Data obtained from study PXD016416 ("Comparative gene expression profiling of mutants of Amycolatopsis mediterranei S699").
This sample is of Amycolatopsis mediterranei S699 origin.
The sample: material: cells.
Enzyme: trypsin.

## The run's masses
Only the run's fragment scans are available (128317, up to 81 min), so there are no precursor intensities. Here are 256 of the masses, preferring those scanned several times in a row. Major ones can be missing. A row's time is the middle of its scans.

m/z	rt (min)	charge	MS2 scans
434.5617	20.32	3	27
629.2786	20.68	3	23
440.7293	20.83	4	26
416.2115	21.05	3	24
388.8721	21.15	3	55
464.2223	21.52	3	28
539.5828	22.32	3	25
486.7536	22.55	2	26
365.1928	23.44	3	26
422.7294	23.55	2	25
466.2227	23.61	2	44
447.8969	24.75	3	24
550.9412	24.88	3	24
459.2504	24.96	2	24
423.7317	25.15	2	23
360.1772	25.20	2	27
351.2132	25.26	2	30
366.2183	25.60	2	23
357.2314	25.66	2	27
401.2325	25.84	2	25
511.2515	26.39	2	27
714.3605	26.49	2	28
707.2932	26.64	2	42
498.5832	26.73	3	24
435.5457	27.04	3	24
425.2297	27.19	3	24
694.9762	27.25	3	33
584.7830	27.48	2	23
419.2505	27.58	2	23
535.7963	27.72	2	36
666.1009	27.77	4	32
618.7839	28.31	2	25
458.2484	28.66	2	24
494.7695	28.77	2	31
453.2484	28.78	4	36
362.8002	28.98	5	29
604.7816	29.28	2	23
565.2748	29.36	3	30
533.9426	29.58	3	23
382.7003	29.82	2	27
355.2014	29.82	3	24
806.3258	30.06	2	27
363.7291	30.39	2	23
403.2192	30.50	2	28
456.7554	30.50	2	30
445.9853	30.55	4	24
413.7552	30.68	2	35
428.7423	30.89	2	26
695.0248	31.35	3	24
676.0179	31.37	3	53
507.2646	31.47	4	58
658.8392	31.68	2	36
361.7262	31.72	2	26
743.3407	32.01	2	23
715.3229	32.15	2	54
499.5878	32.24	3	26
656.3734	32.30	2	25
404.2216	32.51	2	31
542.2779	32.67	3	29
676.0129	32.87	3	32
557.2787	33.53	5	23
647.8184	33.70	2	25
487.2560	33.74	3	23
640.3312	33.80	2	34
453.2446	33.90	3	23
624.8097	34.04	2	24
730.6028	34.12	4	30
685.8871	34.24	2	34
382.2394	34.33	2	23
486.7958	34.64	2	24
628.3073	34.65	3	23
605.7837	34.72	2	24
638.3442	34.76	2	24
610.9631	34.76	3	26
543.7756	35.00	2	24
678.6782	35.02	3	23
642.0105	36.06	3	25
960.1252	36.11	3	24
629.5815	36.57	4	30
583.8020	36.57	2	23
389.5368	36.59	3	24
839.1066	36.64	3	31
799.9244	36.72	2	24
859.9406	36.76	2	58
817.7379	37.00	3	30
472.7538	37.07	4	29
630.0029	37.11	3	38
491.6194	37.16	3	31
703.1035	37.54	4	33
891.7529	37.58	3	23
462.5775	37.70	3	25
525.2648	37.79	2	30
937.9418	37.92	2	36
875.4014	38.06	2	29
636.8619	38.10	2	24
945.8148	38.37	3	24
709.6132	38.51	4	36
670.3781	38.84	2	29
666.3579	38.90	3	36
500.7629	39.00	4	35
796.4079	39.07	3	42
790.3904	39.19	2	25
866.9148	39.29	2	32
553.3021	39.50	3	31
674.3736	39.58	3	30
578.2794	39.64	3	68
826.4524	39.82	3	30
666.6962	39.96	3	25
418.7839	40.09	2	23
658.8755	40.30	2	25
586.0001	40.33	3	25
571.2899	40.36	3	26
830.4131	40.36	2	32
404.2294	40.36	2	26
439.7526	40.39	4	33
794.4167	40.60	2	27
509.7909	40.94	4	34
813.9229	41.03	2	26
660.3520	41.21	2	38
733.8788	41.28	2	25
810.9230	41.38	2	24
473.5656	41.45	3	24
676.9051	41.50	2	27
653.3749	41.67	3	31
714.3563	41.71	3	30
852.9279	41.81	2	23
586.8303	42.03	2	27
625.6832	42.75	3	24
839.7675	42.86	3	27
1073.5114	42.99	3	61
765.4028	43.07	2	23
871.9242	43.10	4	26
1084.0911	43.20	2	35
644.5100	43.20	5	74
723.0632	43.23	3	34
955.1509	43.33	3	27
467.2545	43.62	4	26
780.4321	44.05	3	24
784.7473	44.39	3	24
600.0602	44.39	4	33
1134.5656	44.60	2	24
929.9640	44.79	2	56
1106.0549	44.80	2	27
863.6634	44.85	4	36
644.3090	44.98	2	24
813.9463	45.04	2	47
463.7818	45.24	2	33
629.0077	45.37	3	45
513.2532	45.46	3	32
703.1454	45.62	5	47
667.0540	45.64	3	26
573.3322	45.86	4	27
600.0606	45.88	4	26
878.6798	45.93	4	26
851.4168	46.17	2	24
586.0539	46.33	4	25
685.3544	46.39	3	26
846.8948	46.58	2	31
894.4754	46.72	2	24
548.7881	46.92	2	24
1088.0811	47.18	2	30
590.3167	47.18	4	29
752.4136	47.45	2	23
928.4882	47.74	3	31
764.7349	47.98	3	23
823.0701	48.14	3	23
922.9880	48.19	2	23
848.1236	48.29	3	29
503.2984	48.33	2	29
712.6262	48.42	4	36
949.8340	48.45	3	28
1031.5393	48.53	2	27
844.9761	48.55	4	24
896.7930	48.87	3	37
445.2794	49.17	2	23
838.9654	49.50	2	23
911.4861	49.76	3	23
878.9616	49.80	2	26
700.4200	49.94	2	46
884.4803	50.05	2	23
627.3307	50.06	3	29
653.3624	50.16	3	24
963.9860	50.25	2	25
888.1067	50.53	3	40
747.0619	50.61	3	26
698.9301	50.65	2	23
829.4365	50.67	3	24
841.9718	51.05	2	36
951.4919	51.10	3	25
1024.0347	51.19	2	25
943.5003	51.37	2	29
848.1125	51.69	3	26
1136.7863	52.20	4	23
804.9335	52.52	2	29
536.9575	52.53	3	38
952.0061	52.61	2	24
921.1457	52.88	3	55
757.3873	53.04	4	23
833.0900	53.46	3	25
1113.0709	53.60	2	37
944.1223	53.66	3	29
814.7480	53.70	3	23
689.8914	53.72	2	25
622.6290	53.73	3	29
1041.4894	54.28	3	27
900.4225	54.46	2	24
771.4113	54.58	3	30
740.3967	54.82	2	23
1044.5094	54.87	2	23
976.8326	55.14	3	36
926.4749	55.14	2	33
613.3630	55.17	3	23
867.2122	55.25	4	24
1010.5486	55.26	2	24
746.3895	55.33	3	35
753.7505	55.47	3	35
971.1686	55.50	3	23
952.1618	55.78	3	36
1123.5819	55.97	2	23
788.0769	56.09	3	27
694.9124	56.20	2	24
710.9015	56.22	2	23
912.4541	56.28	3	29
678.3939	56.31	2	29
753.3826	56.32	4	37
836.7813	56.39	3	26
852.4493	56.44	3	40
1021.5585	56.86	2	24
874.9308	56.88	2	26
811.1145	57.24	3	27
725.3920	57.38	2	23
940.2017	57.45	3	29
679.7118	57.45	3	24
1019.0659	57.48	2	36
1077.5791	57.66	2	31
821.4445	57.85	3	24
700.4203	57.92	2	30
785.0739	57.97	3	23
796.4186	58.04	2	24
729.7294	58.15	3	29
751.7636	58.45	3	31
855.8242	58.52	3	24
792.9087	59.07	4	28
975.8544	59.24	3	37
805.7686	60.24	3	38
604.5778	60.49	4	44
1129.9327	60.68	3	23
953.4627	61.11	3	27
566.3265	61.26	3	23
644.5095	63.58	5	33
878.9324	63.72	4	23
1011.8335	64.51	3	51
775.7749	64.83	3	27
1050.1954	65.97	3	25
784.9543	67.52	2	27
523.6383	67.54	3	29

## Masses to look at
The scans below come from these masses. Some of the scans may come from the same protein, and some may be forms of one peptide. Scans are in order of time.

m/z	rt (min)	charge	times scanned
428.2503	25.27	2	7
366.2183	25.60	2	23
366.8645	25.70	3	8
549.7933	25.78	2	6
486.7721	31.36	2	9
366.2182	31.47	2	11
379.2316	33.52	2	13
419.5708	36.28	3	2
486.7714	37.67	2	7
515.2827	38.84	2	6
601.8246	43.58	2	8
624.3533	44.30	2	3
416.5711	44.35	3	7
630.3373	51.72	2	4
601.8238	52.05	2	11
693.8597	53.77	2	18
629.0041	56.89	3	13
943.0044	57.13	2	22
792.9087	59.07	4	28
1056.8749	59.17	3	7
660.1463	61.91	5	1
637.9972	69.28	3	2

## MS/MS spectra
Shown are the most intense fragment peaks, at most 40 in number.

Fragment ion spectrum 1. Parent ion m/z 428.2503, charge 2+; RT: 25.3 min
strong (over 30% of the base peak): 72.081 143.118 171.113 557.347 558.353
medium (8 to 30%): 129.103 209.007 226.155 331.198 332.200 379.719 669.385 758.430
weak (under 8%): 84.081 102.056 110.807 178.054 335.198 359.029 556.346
Suggested sequence: VAEPKPSK
Posterior probability: 90%
Protein: Small ribosomal subunit protein bS16 (rpsP, A0A9R0NTQ6)
Fragment annotation:
- 72.081: imm. V
- 84.081: imm. K-NH3
- 102.056: imm. E
- 129.103: y1-H2O
- 143.118: a2
- 171.113: b2
- 226.155: int(PK)
- 331.198: y3
- 556.346: y5

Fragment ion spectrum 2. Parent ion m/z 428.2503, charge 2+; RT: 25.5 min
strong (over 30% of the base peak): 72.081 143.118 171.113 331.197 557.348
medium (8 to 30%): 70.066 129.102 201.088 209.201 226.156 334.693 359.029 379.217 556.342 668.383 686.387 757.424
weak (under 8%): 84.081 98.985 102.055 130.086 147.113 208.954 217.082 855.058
Same precursor as scan 1 and at about the same time. Recurring here: scan 1's b2, y3 and y5.
Suggested sequence: VAEPKPSK
Posterior probability: 98%
Protein: Small ribosomal subunit protein bS16 (rpsP, A0A9R0NTQ6)
Fragment annotation:
- 70.066: imm. P
- 72.081: imm. V
- 84.081: imm. K-NH3
- 102.055: imm. E
- 129.102: y1-H2O
- 130.086: y1-NH3
- 143.118: a2
- 147.113: y1
- 171.113: b2
- 201.088: int(AE)
- 226.156: int(PK)
- 331.197: y3
- 556.342: y5

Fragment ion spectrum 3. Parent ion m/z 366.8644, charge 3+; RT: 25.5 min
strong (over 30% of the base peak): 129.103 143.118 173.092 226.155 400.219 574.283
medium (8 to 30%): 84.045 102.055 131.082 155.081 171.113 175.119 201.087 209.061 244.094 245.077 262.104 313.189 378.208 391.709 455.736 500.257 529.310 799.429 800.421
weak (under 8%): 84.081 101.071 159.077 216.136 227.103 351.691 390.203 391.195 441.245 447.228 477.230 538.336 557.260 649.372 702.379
Relative to scan 1, the neutral mass is about 243.09 Da heavier. Recurring here: scan 1's b2. Moved by the same mass: that scan's y3 to 574.283 (y5 here), y5 to 799.429 (y7 here).
Suggested sequence: VAEPKPSKQD
Posterior probability: 99%
Protein: Small ribosomal subunit protein bS16 (rpsP, A0A9R0NTQ6)
Fragment annotation:
- 84.045: imm. E-H2O
- 84.081: imm. K-NH3
- 101.071: imm. Q
- 102.055: imm. E
- 143.118: a2
- 171.113: b2
- 173.092: int(AE-CO)
- 201.087: int(AE)
- 216.136: int(SK)
- 226.155: int(PK)
- 227.103: int(EP)
- 244.094: y2-H2O
- 245.077: y2-NH3
- 262.104: y2
- 313.189: int(KPS)
- 351.691: y6²⁺
- 390.203: y3
- 391.709: y7-NH3²⁺
- 400.219: y7²⁺
- 441.245: int(PSKQ)
- 455.736: y8-H2O²⁺
- 477.230: y4
- 500.257: y9²⁺
- 538.336: int(PKPSK)
- 557.260: y5-NH3
- 574.283: y5
- 702.379: y6
- 799.429: y7

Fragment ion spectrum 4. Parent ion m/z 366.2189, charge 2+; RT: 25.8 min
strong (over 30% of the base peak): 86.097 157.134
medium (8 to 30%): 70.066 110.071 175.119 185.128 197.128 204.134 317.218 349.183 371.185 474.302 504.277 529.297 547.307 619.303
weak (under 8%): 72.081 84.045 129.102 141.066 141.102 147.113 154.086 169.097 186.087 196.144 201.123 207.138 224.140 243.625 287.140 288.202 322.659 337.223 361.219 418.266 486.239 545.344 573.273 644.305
Suggested sequence: AIETIGK
Posterior probability: 99%
Protein: Small ribosomal subunit protein bS16 (rpsP, A0A9R0NTQ6)
Fragment annotation:
- 84.045: imm. E-H2O
- 86.097: imm. L/I
- 129.102: y1-H2O
- 147.113: y1
- 157.134: a2
- 185.128: b2
- 201.123: y4-NH3²⁺
- 204.134: y2
- 317.218: y3
- 418.266: y4
- 529.297: y5-H2O
- 547.307: y5

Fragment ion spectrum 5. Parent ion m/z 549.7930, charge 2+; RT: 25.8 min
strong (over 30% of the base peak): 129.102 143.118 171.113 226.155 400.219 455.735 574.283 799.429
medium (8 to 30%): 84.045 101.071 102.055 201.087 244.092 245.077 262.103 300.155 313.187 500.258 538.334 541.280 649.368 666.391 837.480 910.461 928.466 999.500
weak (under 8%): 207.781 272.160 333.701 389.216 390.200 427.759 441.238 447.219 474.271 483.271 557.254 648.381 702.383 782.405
Same neutral mass as scan 3, at another charge and at about the same time. The peaks in common include that scan's b2, y2, y3, y5, y6, y7, y7²⁺ and y9²⁺.
Suggested sequence: VAEPKPSKQD
Posterior probability: 99%
Protein: Small ribosomal subunit protein bS16 (rpsP, A0A9R0NTQ6)
Fragment annotation:
- 84.045: imm. E-H2O
- 101.071: imm. Q
- 102.055: imm. E
- 143.118: a2
- 171.113: b2
- 201.087: int(AE)
- 226.155: int(PK)
- 244.092: y2-H2O
- 245.077: y2-NH3
- 262.103: y2
- 272.160: a3
- 300.155: b3
- 313.187: int(KPS)
- 390.200: y3
- 400.219: y7²⁺
- 455.735: y8-H2O²⁺
- 474.271: b9-H2O²⁺
- 483.271: b9²⁺
- 500.258: y9²⁺
- 538.334: int(PKPSK)
- 541.280: prec-NH3²⁺
- 557.254: y5-NH3
- 574.283: y5
- 666.391: int(PKPSKQ)
- 702.383: y6
- 782.405: y7-NH3
- 799.429: y7
- 837.480: b8
- 910.461: y8-H2O
- 928.466: y8
- 999.500: y9

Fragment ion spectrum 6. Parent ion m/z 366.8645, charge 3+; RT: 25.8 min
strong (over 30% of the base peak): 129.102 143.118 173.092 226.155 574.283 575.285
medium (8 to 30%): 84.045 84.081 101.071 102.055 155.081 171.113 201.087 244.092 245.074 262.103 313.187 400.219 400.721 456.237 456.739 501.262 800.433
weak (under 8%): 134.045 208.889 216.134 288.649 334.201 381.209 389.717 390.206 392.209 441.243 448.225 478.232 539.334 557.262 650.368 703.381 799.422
Same neutral mass as scan 5, in a different charge state and at about the same time. The peaks in common include that scan's b2, y2, y5 and y7²⁺.
Suggested sequence: VAEPKPSKQD
Posterior probability: 99%
Protein: Small ribosomal subunit protein bS16 (rpsP, A0A9R0NTQ6)
Fragment annotation:
- 84.045: imm. E-H2O
- 84.081: imm. K-NH3
- 101.071: imm. Q
- 102.055: imm. E
- 134.045: y1
- 143.118: a2
- 171.113: b2
- 244.092: y2-H2O
- 245.074: y2-NH3
- 262.103: y2
- 313.187: int(KPS)
- 400.219: y7²⁺
- 441.243: int(PSKQ)
- 557.262: y5-NH3
- 574.283: y5

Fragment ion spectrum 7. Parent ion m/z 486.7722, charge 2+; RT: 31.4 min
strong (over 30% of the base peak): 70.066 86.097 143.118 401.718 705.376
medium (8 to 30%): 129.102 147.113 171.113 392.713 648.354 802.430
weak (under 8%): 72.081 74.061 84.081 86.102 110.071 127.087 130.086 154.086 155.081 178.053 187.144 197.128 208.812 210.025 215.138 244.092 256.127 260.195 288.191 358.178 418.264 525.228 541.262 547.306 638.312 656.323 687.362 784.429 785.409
Suggested sequence: GLPGTEGTLK
Posterior probability: 99%
Protein: Small ribosomal subunit protein bS16 (rpsP, A0A9R0NTQ6)
Fragment annotation:
- 70.066: imm. P
- 74.061: imm. T
- 84.081: imm. K-NH3
- 86.097: imm. L/I
- 127.087: int(PG-CO)
- 129.102: y1-H2O
- 130.086: y1-NH3
- 143.118: a2
- 147.113: y1
- 155.081: int(PG)
- 171.113: b2
- 187.144: int(TL-CO)
- 197.128: int(TL-H2O)
- 215.138: int(TL)
- 256.127: int(PGT)
- 260.195: y2
- 392.713: y8-H2O²⁺
- 401.718: y8²⁺
- 418.264: y4
- 547.306: y5
- 648.354: y6
- 687.362: y7-H2O
- 705.376: y7
- 785.409: y8-NH3
- 802.430: y8

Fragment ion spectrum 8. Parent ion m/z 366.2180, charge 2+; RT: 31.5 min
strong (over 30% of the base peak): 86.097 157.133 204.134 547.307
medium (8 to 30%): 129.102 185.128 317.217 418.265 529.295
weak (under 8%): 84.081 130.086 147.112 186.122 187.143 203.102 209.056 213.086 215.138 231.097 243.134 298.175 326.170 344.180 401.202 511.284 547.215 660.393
Same precursor as scan 4, but 6 min later. Recurring here: that scan's b2, y1, y2, y3, y4 and y5.
Suggested sequence: AIETIGK
Posterior probability: 99%
Protein: Small ribosomal subunit protein bS16 (rpsP, A0A9R0NTQ6)
Fragment annotation:
- 84.081: imm. K-NH3
- 86.097: imm. L/I
- 129.102: y1-H2O
- 130.086: y1-NH3
- 147.112: y1
- 157.133: a2
- 185.128: b2
- 186.122: y2-H2O
- 187.143: int(TI-CO)
- 203.102: int(ET-CO)
- 204.134: y2
- 213.086: int(ET-H2O)
- 215.138: int(TI)
- 231.097: int(ET)
- 243.134: int(IE)
- 317.217: y3
- 326.170: int(IET-H2O)
- 344.180: int(IET)
- 401.202: int(ETIG)
- 418.265: y4
- 529.295: y5-H2O
- 547.307: y5
- 660.393: y6

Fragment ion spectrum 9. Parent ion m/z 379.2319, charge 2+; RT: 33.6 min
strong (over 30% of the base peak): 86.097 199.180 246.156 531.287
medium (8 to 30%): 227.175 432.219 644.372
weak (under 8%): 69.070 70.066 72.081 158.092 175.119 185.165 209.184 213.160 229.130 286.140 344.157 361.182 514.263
Suggested sequence: IIVADAR
Posterior probability: 99%
Protein: Small ribosomal subunit protein bS16 (rpsP, A0A9R0NTQ6)
Fragment annotation:
- 72.081: imm. V
- 86.097: imm. L/I
- 158.092: y1-NH3
- 175.119: y1
- 185.165: int(IV-CO)
- 199.180: a2
- 213.160: int(IV)
- 227.175: b2
- 229.130: y2-NH3
- 246.156: y2
- 286.140: int(VAD)
- 344.157: y3-NH3
- 361.182: y3
- 432.219: y4
- 514.263: y5-NH3
- 531.287: y5
- 644.372: y6

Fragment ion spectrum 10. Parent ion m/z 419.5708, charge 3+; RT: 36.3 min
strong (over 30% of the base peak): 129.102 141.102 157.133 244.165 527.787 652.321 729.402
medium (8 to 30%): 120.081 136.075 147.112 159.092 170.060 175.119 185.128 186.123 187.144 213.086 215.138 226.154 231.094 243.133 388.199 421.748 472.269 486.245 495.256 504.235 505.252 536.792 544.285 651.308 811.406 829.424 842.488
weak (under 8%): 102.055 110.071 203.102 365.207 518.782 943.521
Compared with scan 4, the neutral mass is about 525.27 Da heavier. Shared peaks include scan 4's b2 and y1. Shifted by that mass: scan 4's y2 to 729.402 (y6 here), y3 to 842.488 (y7 here).
Suggested sequence: AIETIGKYHPK
Posterior probability: 99%
Protein: Small ribosomal subunit protein bS16 (rpsP, A0A9R0NTQ6)
Fragment annotation:
- 102.055: imm. E
- 110.071: imm. H
- 129.102: y1-H2O
- 136.075: imm. Y
- 147.112: y1
- 157.133: a2
- 185.128: b2
- 186.123: int(GK)
- 187.144: int(TI-CO)
- 215.138: int(TI)
- 226.154: y2-H2O
- 243.133: int(IE)
- 244.165: y2
- 365.207: y6²⁺
- 421.748: y7²⁺
- 472.269: y8²⁺
- 486.245: int(GKYH)
- 527.787: y9-H2O²⁺
- 536.792: y9²⁺
- 544.285: y4
- 729.402: y6
- 842.488: y7

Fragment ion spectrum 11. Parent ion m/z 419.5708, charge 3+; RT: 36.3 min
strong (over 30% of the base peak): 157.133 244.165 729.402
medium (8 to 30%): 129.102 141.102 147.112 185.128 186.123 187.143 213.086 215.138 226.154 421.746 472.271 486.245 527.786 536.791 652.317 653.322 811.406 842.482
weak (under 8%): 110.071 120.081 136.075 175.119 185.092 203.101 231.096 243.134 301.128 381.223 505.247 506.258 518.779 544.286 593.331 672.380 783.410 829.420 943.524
Same precursor as scan 10 and at about the same time. The peaks in common include scan 10's y1, y2, y4, y6, y7, y7²⁺, y8²⁺ and y9²⁺.
Suggested sequence: AIETIGKYHPK
Posterior probability: 99%
Protein: Small ribosomal subunit protein bS16 (rpsP, A0A9R0NTQ6)
Fragment annotation:
- 110.071: imm. H
- 129.102: y1-H2O
- 136.075: imm. Y
- 147.112: y1
- 157.133: a2
- 185.128: b2
- 186.123: int(GK)
- 187.143: int(TI-CO)
- 203.101: int(ET-CO)
- 213.086: int(ET-H2O)
- 215.138: int(TI)
- 226.154: y2-H2O
- 231.096: int(ET)
- 243.134: int(IE)
- 244.165: y2
- 301.128: int(YH)
- 381.223: y3
- 421.746: y7²⁺
- 472.271: y8²⁺
- 486.245: int(GKYH)
- 527.786: y9-H2O²⁺
- 536.791: y9²⁺
- 544.286: y4
- 593.331: y10²⁺
- 672.380: y5
- 729.402: y6
- 842.482: y7
- 943.524: y8

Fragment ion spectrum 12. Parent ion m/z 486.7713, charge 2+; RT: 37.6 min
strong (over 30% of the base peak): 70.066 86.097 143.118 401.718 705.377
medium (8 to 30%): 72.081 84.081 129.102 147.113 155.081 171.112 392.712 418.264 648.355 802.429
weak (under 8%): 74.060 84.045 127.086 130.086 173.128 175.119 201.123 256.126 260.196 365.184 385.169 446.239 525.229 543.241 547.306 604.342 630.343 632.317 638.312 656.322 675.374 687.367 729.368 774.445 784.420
Same precursor as scan 7, but 6 min later. Shared peaks include scan 7's y1, y2, y4, y5, y6, y7, y8 and y8²⁺.
Suggested sequence: GLPGTEGTLK
Posterior probability: 99%
Protein: Small ribosomal subunit protein bS16 (rpsP, A0A9R0NTQ6)
Fragment annotation:
- 70.066: imm. P
- 74.060: imm. T
- 84.045: imm. E-H2O
- 84.081: imm. K-NH3
- 86.097: imm. L/I
- 127.086: int(PG-CO)
- 129.102: y1-H2O
- 130.086: y1-NH3
- 143.118: a2
- 147.113: y1
- 155.081: int(PG)
- 171.112: b2
- 260.196: y2
- 385.169: int(PGTE)
- 392.712: y8-H2O²⁺
- 401.718: y8²⁺
- 418.264: y4
- 543.241: int(PGTEGT)
- 547.306: y5
- 630.343: y6-H2O
- 648.355: y6
- 687.367: y7-H2O
- 705.377: y7
- 784.420: y8-H2O
- 802.429: y8

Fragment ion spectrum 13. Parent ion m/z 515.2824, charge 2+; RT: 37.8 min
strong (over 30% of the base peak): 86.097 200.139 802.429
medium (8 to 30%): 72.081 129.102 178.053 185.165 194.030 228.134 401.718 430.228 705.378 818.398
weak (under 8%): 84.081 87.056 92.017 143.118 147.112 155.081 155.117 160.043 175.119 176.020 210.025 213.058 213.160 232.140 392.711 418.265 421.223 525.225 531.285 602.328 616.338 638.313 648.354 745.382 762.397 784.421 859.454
Against scan 7, the neutral mass is about 57.02 Da heavier. Shared peaks include that scan's y1, y4, y6, y7, y8 and y8²⁺. Shifted by that mass: scan 7's b2 to 228.134.
Suggested sequence: (cam)-GLPGTEGTLK
Posterior probability: 70%
Protein: Small ribosomal subunit protein bS16 (rpsP, A0A9R0NTQ6), if the peptide is right
Fragment annotation:
- 84.081: imm. K-NH3
- 86.097: imm. L/I
- 87.056: a1
- 129.102: y1-H2O
- 147.112: y1
- 155.081: int(PG)
- 200.139: a2
- 228.134: b2
- 392.711: y8-H2O²⁺
- 401.718: y8²⁺
- 418.265: y4
- 648.354: y6
- 705.378: y7
- 784.421: y8-H2O
- 802.429: y8

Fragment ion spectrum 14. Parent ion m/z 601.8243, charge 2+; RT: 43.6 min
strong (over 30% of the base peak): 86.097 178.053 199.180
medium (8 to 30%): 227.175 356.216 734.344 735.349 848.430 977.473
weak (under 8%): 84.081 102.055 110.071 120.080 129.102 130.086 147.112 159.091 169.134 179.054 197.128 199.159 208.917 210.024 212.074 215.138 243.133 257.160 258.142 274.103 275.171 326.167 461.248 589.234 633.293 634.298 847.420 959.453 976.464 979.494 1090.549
Suggested sequence: LLEITGDWQK
Posterior probability: 99%
Protein: Small ribosomal subunit protein bS16 (rpsP, A0A9R0NTQ6)
Fragment annotation:
- 84.081: imm. K-NH3
- 86.097: imm. L/I
- 102.055: imm. E
- 129.102: y1-H2O
- 130.086: y1-NH3
- 147.112: y1
- 159.091: imm. W
- 197.128: int(IT-H2O)
- 199.180: a2
- 215.138: int(IT)
- 227.175: b2
- 243.133: int(LE)
- 257.160: y2-H2O
- 258.142: y2-NH3
- 274.103: int(TGD)
- 275.171: y2
- 356.216: b3
- 461.248: y3
- 633.293: y5
- 734.344: y6
- 847.420: y7
- 959.453: y8-NH3
- 976.464: y8

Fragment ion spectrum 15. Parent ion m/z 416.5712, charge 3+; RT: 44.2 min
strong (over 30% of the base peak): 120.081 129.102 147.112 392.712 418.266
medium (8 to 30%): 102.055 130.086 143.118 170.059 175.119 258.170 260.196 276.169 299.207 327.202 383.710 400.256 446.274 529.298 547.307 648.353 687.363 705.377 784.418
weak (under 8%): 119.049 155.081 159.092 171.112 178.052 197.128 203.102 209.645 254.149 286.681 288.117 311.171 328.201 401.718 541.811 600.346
Relative to scan 7, this peptide measures about 275.16 Da heavier. Shared peaks include scan 7's y1, y2, y4, y5, y6, y7 and y8²⁺. Shifted by that mass: scan 7's b2 to 446.274 (b4 here).
Suggested sequence: FKGLPGTEGTLK
Posterior probability: 99%
Protein: Small ribosomal subunit protein bS16 (rpsP, A0A9R0NTQ6)
Fragment annotation:
- 102.055: imm. E
- 120.081: imm. F
- 129.102: y1-H2O
- 130.086: y1-NH3
- 143.118: int(GL-CO)
- 147.112: y1
- 155.081: int(PG)
- 171.112: int(GL)
- 260.196: y2
- 276.169: b2
- 288.117: int(GTE)
- 299.207: int(KGL)
- 392.712: y8-H2O²⁺
- 400.256: y4-H2O
- 401.718: y8²⁺
- 418.266: y4
- 446.274: b4
- 529.298: y5-H2O
- 541.811: y11-H2O²⁺
- 547.307: y5
- 600.346: b6
- 648.353: y6
- 687.363: y7-H2O
- 705.377: y7
- 784.418: y8-H2O

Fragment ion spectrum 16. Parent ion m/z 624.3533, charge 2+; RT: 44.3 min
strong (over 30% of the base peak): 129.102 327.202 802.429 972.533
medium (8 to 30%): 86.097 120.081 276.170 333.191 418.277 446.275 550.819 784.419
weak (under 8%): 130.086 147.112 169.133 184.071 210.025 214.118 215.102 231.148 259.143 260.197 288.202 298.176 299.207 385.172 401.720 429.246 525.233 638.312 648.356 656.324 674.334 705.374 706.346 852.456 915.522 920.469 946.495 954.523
Same neutral mass as scan 15, at another charge and at about the same time. The peaks in common include scan 15's b2, b4, y1, y2, y6, y7 and y8²⁺.
Suggested sequence: FKGLPGTEGTLK
Posterior probability: 99%
Protein: Small ribosomal subunit protein bS16 (rpsP, A0A9R0NTQ6)
Fragment annotation:
- 86.097: imm. L/I
- 120.081: imm. F
- 129.102: y1-H2O
- 130.086: y1-NH3
- 147.112: y1
- 259.143: b2-NH3
- 260.197: y2
- 276.170: b2
- 299.207: int(KGL)
- 333.191: b3
- 385.172: int(PGTE)
- 401.720: y8²⁺
- 429.246: b4-NH3
- 446.275: b4
- 550.819: y11²⁺
- 648.356: y6
- 705.374: y7
- 784.419: y8-H2O
- 802.429: y8
- 954.523: y10-H2O
- 972.533: y10

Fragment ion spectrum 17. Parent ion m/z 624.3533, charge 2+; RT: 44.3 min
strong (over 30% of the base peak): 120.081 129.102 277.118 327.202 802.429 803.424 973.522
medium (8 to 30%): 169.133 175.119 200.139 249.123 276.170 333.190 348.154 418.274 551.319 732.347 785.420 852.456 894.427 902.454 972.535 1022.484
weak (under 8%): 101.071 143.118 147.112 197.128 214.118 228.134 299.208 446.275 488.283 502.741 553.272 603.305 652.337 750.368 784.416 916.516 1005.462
Same precursor as scan 16 and at about the same time. The peaks in common include scan 16's b2, b3, b4, y1, y8 and y10.
Suggested sequence: FKGLPGTEGTLK
Posterior probability: 90%
Protein: Small ribosomal subunit protein bS16 (rpsP, A0A9R0NTQ6)
Fragment annotation:
- 120.081: imm. F
- 129.102: y1-H2O
- 147.112: y1
- 276.170: b2
- 299.208: int(KGL)
- 333.190: b3
- 446.275: b4
- 784.416: y8-H2O
- 802.429: y8
- 972.535: y10

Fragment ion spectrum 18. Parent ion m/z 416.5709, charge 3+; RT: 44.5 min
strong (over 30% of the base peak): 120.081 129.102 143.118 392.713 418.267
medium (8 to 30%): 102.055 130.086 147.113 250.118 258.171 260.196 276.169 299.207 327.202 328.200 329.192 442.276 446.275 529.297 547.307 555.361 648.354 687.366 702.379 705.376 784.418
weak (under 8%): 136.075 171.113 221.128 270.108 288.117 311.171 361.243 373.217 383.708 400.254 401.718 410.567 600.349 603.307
The same precursor as scan 15 and at about the same time. Recurring here: that scan's b6, y1, y2, y4, y5, y6, y7 and y8²⁺.
Suggested sequence: FKGLPGTEGTLK
Posterior probability: 99%
Protein: Small ribosomal subunit protein bS16 (rpsP, A0A9R0NTQ6)
Fragment annotation:
- 102.055: imm. E
- 120.081: imm. F
- 129.102: y1-H2O
- 130.086: y1-NH3
- 143.118: int(GL-CO)
- 147.113: y1
- 171.113: int(GL)
- 260.196: y2
- 270.108: int(GTE-H2O)
- 276.169: b2
- 288.117: int(GTE)
- 299.207: int(KGL)
- 361.243: y3
- 392.713: y8-H2O²⁺
- 400.254: y4-H2O
- 401.718: y8²⁺
- 410.567: prec-H2O³⁺
- 418.267: y4
- 446.275: b4
- 529.297: y5-H2O
- 547.307: y5
- 600.349: b6
- 648.354: y6
- 687.366: y7-H2O
- 705.376: y7
- 784.418: y8-H2O

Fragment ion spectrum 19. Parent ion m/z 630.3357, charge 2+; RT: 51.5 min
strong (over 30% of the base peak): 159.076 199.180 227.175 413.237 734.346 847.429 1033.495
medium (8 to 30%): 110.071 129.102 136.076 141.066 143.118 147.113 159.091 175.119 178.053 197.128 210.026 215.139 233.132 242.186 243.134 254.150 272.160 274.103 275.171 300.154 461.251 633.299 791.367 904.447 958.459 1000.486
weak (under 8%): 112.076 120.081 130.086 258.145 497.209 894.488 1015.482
Against scan 14, the neutral mass is about 57.02 Da heavier. Shared peaks include scan 14's b2, y1, y2, y3, y5, y6 and y7. Moved by the same mass: scan 14's b3 to 413.237, y8 to 1033.495.
Suggested sequence: LLE(cam)ITGDWQK
Posterior probability: 75%
Protein: Small ribosomal subunit protein bS16 (rpsP, A0A9R0NTQ6), if the peptide is right
Fragment annotation:
- 129.102: y1-H2O
- 130.086: y1-NH3
- 141.066: int(TG-H2O)
- 147.113: y1
- 159.076: int(TG)
- 159.091: imm. W
- 197.128: int(IT-H2O)
- 199.180: a2
- 215.139: int(IT)
- 227.175: b2
- 254.150: int(ITG-H2O)
- 258.145: y2-NH3
- 272.160: int(ITG)
- 274.103: int(TGD)
- 275.171: y2
- 300.154: int(LE(cam))
- 413.237: b3
- 461.251: y3
- 633.299: y5
- 734.346: y6
- 847.429: y7
- 1015.482: y8-H2O
- 1033.495: y8

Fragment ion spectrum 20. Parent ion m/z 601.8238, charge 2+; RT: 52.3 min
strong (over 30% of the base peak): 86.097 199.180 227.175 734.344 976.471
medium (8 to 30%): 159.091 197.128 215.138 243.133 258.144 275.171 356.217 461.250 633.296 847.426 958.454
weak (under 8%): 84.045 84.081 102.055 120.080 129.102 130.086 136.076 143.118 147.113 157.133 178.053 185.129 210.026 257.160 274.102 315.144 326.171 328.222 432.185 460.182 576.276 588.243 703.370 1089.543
Same precursor as scan 14, but 9 min later. Shared peaks include that scan's b3, y1, y2, y3, y5, y6, y7 and y8.
Suggested sequence: LLEITGDWQK
Posterior probability: 99%
Protein: Small ribosomal subunit protein bS16 (rpsP, A0A9R0NTQ6)
Fragment annotation:
- 84.045: imm. E-H2O
- 84.081: imm. K-NH3
- 86.097: imm. L/I
- 102.055: imm. E
- 129.102: y1-H2O
- 130.086: y1-NH3
- 147.113: y1
- 159.091: imm. W
- 197.128: int(IT-H2O)
- 199.180: a2
- 215.138: int(IT)
- 227.175: b2
- 243.133: int(LE)
- 257.160: y2-H2O
- 258.144: y2-NH3
- 274.102: int(TGD)
- 275.171: y2
- 315.144: int(WQ)
- 328.222: a3
- 356.217: b3
- 460.182: int(TGDW)
- 461.250: y3
- 576.276: y4
- 633.296: y5
- 734.344: y6
- 847.426: y7
- 958.454: y8-H2O
- 976.471: y8

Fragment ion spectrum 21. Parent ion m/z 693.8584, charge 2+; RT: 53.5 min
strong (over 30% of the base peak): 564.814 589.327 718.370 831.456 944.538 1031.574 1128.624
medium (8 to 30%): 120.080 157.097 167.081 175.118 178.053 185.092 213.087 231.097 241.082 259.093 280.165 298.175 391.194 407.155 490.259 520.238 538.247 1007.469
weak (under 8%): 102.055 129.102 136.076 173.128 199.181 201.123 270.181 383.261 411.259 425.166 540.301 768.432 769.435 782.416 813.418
Suggested sequence: EEPSLIEVVSER
Posterior probability: 99%
Protein: Small ribosomal subunit protein bS16 (rpsP, A0A9R0NTQ6)
Fragment annotation:
- 102.055: a1
- 157.097: int(PS-CO)
- 167.081: int(PS-H2O)
- 173.128: int(SL-CO)
- 175.118: y1
- 185.092: int(PS)
- 201.123: int(SL)
- 231.097: a2
- 241.082: b2-H2O
- 259.093: b2
- 280.165: int(PSL-H2O)
- 298.175: int(PSL)
- 391.194: y3
- 411.259: int(PSLI)
- 425.166: b4-H2O
- 490.259: y4
- 538.247: b5-H2O
- 540.301: int(PSLIE)
- 564.814: y10²⁺
- 589.327: y5
- 718.370: y6
- 831.456: y7
- 944.538: y8
- 1031.574: y9
- 1128.624: y10

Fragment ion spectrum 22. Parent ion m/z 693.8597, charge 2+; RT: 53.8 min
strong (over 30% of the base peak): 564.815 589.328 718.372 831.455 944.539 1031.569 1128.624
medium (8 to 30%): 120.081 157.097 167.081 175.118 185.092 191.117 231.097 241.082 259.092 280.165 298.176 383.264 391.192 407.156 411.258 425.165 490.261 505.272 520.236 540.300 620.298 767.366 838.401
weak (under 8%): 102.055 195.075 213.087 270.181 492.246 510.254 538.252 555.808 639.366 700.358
The same precursor as scan 21 and at about the same time. Recurring here: that scan's y4, y5, y6, y7, y8, y9, y10 and y10²⁺.
Suggested sequence: EEPSLIEVVSER
Posterior probability: 99%
Protein: Small ribosomal subunit protein bS16 (rpsP, A0A9R0NTQ6)
Fragment annotation:
- 102.055: a1
- 157.097: int(PS-CO)
- 167.081: int(PS-H2O)
- 175.118: y1
- 185.092: int(PS)
- 231.097: a2
- 241.082: b2-H2O
- 259.092: b2
- 280.165: int(PSL-H2O)
- 298.176: int(PSL)
- 391.192: y3
- 411.258: int(PSLI)
- 425.165: b4-H2O
- 490.261: y4
- 538.252: b5-H2O
- 540.300: int(PSLIE)
- 555.808: y10-H2O²⁺
- 564.815: y10²⁺
- 589.328: y5
- 639.366: int(PSLIEV)
- 700.358: y6-H2O
- 718.372: y6
- 831.455: y7
- 944.539: y8
- 1031.569: y9
- 1128.624: y10

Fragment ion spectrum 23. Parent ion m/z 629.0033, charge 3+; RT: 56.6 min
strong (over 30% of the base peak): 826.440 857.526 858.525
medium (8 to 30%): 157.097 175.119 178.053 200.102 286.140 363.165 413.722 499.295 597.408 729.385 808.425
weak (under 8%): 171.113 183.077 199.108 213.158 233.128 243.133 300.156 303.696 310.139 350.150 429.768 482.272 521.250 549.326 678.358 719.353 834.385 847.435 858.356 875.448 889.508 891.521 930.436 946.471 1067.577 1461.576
Suggested sequence: AQYWLGVGALPTEPVQR
Posterior probability: 99%
Protein: Small ribosomal subunit protein bS16 (rpsP, A0A9R0NTQ6)
Fragment annotation:
- 157.097: int(GV)
- 171.113: int(LG)
- 175.119: y1
- 183.077: b2-NH3
- 199.108: int(PT)
- 200.102: b2
- 350.150: int(YW)
- 363.165: b3
- 413.722: y7²⁺
- 482.272: y4-NH3
- 499.295: y4
- 719.353: b6
- 729.385: y6
- 808.425: y7-H2O
- 826.440: y7
- 875.448: b8
- 946.471: b9
- 1067.577: y10

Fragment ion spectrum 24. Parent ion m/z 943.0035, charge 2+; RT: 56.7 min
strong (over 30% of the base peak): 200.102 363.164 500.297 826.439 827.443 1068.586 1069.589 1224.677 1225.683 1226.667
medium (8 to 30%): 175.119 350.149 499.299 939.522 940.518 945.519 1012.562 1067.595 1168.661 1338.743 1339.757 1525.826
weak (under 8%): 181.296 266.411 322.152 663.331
The same neutral mass as scan 23, at another charge and at about the same time. Recurring here: that scan's b2, b3, y1, y4 and y7.
Suggested sequence: AQYWLGVGALPTEPVQR
Posterior probability: 90%
Protein: Small ribosomal subunit protein bS16 (rpsP, A0A9R0NTQ6)
Fragment annotation:
- 175.119: y1
- 200.102: b2
- 363.164: b3
- 499.299: y4
- 826.439: y7
- 939.522: y8

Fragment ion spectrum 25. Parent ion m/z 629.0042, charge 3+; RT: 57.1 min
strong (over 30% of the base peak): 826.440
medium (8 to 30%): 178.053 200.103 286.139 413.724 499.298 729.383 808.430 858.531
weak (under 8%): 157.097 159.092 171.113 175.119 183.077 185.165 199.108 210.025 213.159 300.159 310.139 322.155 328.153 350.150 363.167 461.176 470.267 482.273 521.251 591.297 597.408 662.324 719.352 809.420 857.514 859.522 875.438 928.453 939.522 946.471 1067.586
The same neutral mass as scan 24, in a different charge state and at about the same time. The peaks in common include that scan's b2, b3, y1, y4, y7 and y8.
Suggested sequence: AQYWLGVGALPTEPVQR
Posterior probability: 99%
Protein: Small ribosomal subunit protein bS16 (rpsP, A0A9R0NTQ6)
Fragment annotation:
- 157.097: int(GV)
- 159.092: imm. W
- 171.113: int(LG)
- 175.119: y1
- 183.077: b2-NH3
- 199.108: int(PT)
- 200.103: b2
- 310.139: int(PTE-H2O)
- 322.155: int(YW-CO)
- 328.153: int(PTE)
- 350.150: int(YW)
- 363.167: b3
- 413.724: y7²⁺
- 470.267: y8²⁺
- 482.273: y4-NH3
- 499.298: y4
- 662.324: b5
- 719.352: b6
- 729.383: y6
- 808.430: y7-H2O
- 809.420: y7-NH3
- 826.440: y7
- 875.438: b8
- 928.453: b9-H2O
- 939.522: y8
- 946.471: b9
- 1067.586: y10

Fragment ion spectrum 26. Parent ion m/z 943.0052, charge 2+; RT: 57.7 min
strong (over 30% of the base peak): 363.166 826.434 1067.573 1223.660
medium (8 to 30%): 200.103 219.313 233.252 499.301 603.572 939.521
The same precursor as scan 24. Shared peaks include scan 24's b2, b3, y4, y7 and y8.
Suggested sequence: AQYWLGVGALPTEPVQR
Posterior probability: 90%
Protein: Small ribosomal subunit protein bS16 (rpsP, A0A9R0NTQ6)
Fragment annotation:
- 200.103: b2
- 363.166: b3
- 499.301: y4
- 826.434: y7
- 939.521: y8
- 1067.573: y10
- 1223.660: y12

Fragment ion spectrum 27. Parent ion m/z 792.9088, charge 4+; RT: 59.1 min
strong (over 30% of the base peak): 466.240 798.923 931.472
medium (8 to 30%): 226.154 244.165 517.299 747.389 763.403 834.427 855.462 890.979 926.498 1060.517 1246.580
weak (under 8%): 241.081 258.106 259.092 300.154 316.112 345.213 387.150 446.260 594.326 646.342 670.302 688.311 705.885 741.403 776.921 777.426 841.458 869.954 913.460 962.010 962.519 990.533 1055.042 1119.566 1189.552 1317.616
Suggested sequence: VAEPKPSKQDLFNAALAAAGEEPSTEATTPK
Posterior probability: 99%
Protein: Small ribosomal subunit protein bS16 (rpsP, A0A9R0NTQ6)
Fragment annotation:
- 226.154: y2-H2O
- 241.081: int(EE-H2O)
- 244.165: y2
- 258.106: int(AGE)
- 259.092: int(EE)
- 300.154: b3
- 316.112: int(GEE)
- 345.213: y3
- 387.150: int(AGEE)
- 446.260: y4
- 466.240: y9²⁺
- 517.299: y5
- 594.326: b17³⁺
- 646.342: y6
- 747.389: y7
- 763.403: b14²⁺
- 798.923: b15²⁺
- 834.427: y8
- 855.462: b16²⁺
- 890.979: b17²⁺
- 913.460: y9-H2O
- 926.498: b18²⁺
- 931.472: y9
- 962.010: b19²⁺
- 962.519: b19²⁺ isotope
- 990.533: b20²⁺
- 1055.042: b21²⁺
- 1060.517: y10
- 1119.566: b22²⁺
- 1189.552: y11
- 1246.580: y12
- 1317.616: y13

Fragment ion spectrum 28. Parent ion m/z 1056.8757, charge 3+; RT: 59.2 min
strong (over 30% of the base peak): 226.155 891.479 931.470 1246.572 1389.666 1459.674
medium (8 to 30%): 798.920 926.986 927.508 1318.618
Same neutral mass as scan 27, at another charge and at about the same time. Shared peaks include scan 27's b15²⁺, y9 and y12.
Suggested sequence: VAEPKPSKQDLFNAALAAAGEEPSTEATTPK
Posterior probability: 60%
Protein: Small ribosomal subunit protein bS16 (rpsP, A0A9R0NTQ6), if the peptide is right
Fragment annotation:
- 226.155: y2-H2O
- 798.920: b15²⁺
- 931.470: y9
- 1246.572: y12
- 1459.674: y15

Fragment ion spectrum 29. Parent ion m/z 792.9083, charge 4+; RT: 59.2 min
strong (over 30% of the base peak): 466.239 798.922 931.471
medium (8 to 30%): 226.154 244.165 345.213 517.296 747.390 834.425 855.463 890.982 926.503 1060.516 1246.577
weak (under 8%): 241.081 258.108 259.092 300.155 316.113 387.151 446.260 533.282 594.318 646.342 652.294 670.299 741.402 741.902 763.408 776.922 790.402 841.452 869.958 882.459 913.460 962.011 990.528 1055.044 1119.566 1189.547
The same precursor as scan 27 and at about the same time. The peaks in common include that scan's y6, y7, y8, y9, y9²⁺, y10, y11 and y12.
Suggested sequence: VAEPKPSKQDLFNAALAAAGEEPSTEATTPK
Posterior probability: 99%
Protein: Small ribosomal subunit protein bS16 (rpsP, A0A9R0NTQ6)
Fragment annotation:
- 226.154: y2-H2O
- 241.081: int(EE-H2O)
- 244.165: y2
- 258.108: int(AGE)
- 259.092: int(EE)
- 300.155: b3
- 316.113: int(GEE)
- 345.213: y3
- 387.151: int(AGEE)
- 446.260: y4
- 466.239: y9²⁺
- 517.296: y5
- 594.318: b17³⁺
- 646.342: y6
- 747.390: y7
- 763.408: b14²⁺
- 790.402: b15-NH3²⁺
- 798.922: b15²⁺
- 834.425: y8
- 855.463: b16²⁺
- 882.459: b17-NH3²⁺
- 890.982: b17²⁺
- 913.460: y9-H2O
- 926.503: b18²⁺
- 931.471: y9
- 962.011: b19²⁺
- 990.528: b20²⁺
- 1055.044: b21²⁺
- 1060.516: y10
- 1119.566: b22²⁺
- 1189.547: y11
- 1246.577: y12

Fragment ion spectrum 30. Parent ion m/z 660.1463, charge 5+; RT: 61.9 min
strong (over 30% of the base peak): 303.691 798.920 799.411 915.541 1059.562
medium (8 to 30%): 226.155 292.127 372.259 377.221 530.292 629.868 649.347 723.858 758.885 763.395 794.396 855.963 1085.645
Relative to scan 27, this peptide measures about 128.09 Da heavier. Shared peaks include scan 27's b14²⁺ and b15²⁺. Shifted by that mass, divided by the ion's charge: that scan's y2 to 372.259 (y3 here), y9 to 1059.562 (y10 here), y9²⁺ to 530.292 (y10²⁺ here).
Suggested sequence: VAEPKPSKQDLFNAALAAAGEEPSTEATTPKK
Posterior probability: 60%
Protein: Small ribosomal subunit protein bS16 (rpsP, A0A9R0NTQ6), if the peptide is right
Fragment annotation:
- 226.155: int(PK)
- 372.259: y3
- 530.292: y10²⁺
- 758.885: y15²⁺
- 763.395: b14²⁺
- 794.396: y16²⁺
- 798.920: b15²⁺
- 1059.562: y10

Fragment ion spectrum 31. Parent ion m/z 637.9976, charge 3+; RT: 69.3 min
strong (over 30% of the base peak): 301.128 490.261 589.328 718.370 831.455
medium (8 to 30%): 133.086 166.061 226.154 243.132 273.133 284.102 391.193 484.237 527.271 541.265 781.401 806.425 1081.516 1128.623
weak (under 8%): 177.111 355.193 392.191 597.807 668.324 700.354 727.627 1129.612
Against scan 22, the neutral mass is about 525.27 Da heavier. The peaks in common include scan 22's y3, y4, y5, y6, y7 and y10.
Suggested sequence: YHPKEEPSLIEVVSER
Posterior probability: 90%
Protein: Small ribosomal subunit protein bS16 (rpsP, A0A9R0NTQ6)
Fragment annotation:
- 226.154: int(PK)
- 243.132: int(IE)
- 273.133: a2
- 301.128: b2
- 355.193: int(PKE)
- 391.193: y3
- 484.237: int(PKEE)
- 490.261: y4
- 541.265: b9²⁺
- 589.328: y5
- 597.807: b10²⁺
- 668.324: int(PKEEPS)
- 700.354: y6-H2O
- 718.370: y6
- 806.425: y14²⁺
- 831.455: y7
- 1128.623: y10

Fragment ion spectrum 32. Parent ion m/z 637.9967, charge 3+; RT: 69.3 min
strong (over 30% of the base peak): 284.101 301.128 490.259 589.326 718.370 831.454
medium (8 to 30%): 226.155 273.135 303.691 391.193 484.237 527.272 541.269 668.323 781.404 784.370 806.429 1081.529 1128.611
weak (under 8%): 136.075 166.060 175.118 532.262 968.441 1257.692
The same precursor as scan 31 and at about the same time. Shared peaks include scan 31's b9²⁺, y3, y4, y5, y6, y7, y10 and y14²⁺.
Suggested sequence: YHPKEEPSLIEVVSER
Posterior probability: 99%
Protein: Small ribosomal subunit protein bS16 (rpsP, A0A9R0NTQ6)
Fragment annotation:
- 136.075: imm. Y
- 175.118: y1
- 226.155: int(PK)
- 273.135: a2
- 301.128: b2
- 391.193: y3
- 484.237: int(PKEE)
- 490.259: y4
- 532.262: b9-H2O²⁺
- 541.269: b9²⁺
- 589.326: y5
- 668.323: int(PKEEPS)
- 718.370: y6
- 784.370: b6
- 806.429: y14²⁺
- 831.454: y7
- 968.441: b8
- 1081.529: b9
- 1128.611: y10

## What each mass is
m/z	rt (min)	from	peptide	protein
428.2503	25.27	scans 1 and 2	VAEPKPSK	rpsP
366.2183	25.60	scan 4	AIETIGK	rpsP
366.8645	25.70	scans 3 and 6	VAEPKPSKQD	rpsP
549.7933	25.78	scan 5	VAEPKPSKQD	rpsP
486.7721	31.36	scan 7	GLPGTEGTLK	rpsP
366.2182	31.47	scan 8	AIETIGK	rpsP
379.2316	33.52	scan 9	IIVADAR	rpsP
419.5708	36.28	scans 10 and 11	AIETIGKYHPK	rpsP
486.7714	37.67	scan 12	GLPGTEGTLK	rpsP
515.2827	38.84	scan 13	(cam)-GLPGTEGTLK (uncertain)	rpsP, if the peptide is right
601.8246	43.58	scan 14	LLEITGDWQK	rpsP
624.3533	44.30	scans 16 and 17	FKGLPGTEGTLK	rpsP
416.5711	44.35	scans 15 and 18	FKGLPGTEGTLK	rpsP
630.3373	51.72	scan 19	LLE(cam)ITGDWQK (uncertain)	rpsP, if the peptide is right
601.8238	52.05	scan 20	LLEITGDWQK	rpsP
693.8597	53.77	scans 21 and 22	EEPSLIEVVSER	rpsP
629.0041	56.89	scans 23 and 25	AQYWLGVGALPTEPVQR	rpsP
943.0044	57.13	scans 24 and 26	AQYWLGVGALPTEPVQR	rpsP
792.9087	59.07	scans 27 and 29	VAEPKPSKQDLFNAALAAAGEEPSTEATTPK	rpsP
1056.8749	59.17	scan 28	VAEPKPSKQDLFNAALAAAGEEPSTEATTPK (uncertain)	rpsP, if the peptide is right
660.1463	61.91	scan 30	VAEPKPSKQDLFNAALAAAGEEPSTEATTPKK (uncertain)	rpsP, if the peptide is right
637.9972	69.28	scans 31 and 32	YHPKEEPSLIEVVSER	rpsP

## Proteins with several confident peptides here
- Scans 1, 2, 3, 4, 5, 6, 7, 8, 9, 10, 11, 12, 14, 15, 16, 17, 18, 20, 21, 22, 23, 24, 25, 26, 27, 29, 31 and 32: 12 peptides of Small ribosomal subunit protein bS16 (rpsP, A0A9R0NTQ6). These scans cover residues 20-26 and 33-125 of its 147 residues. Scans 13, 19, 28 and 30 may belong here too.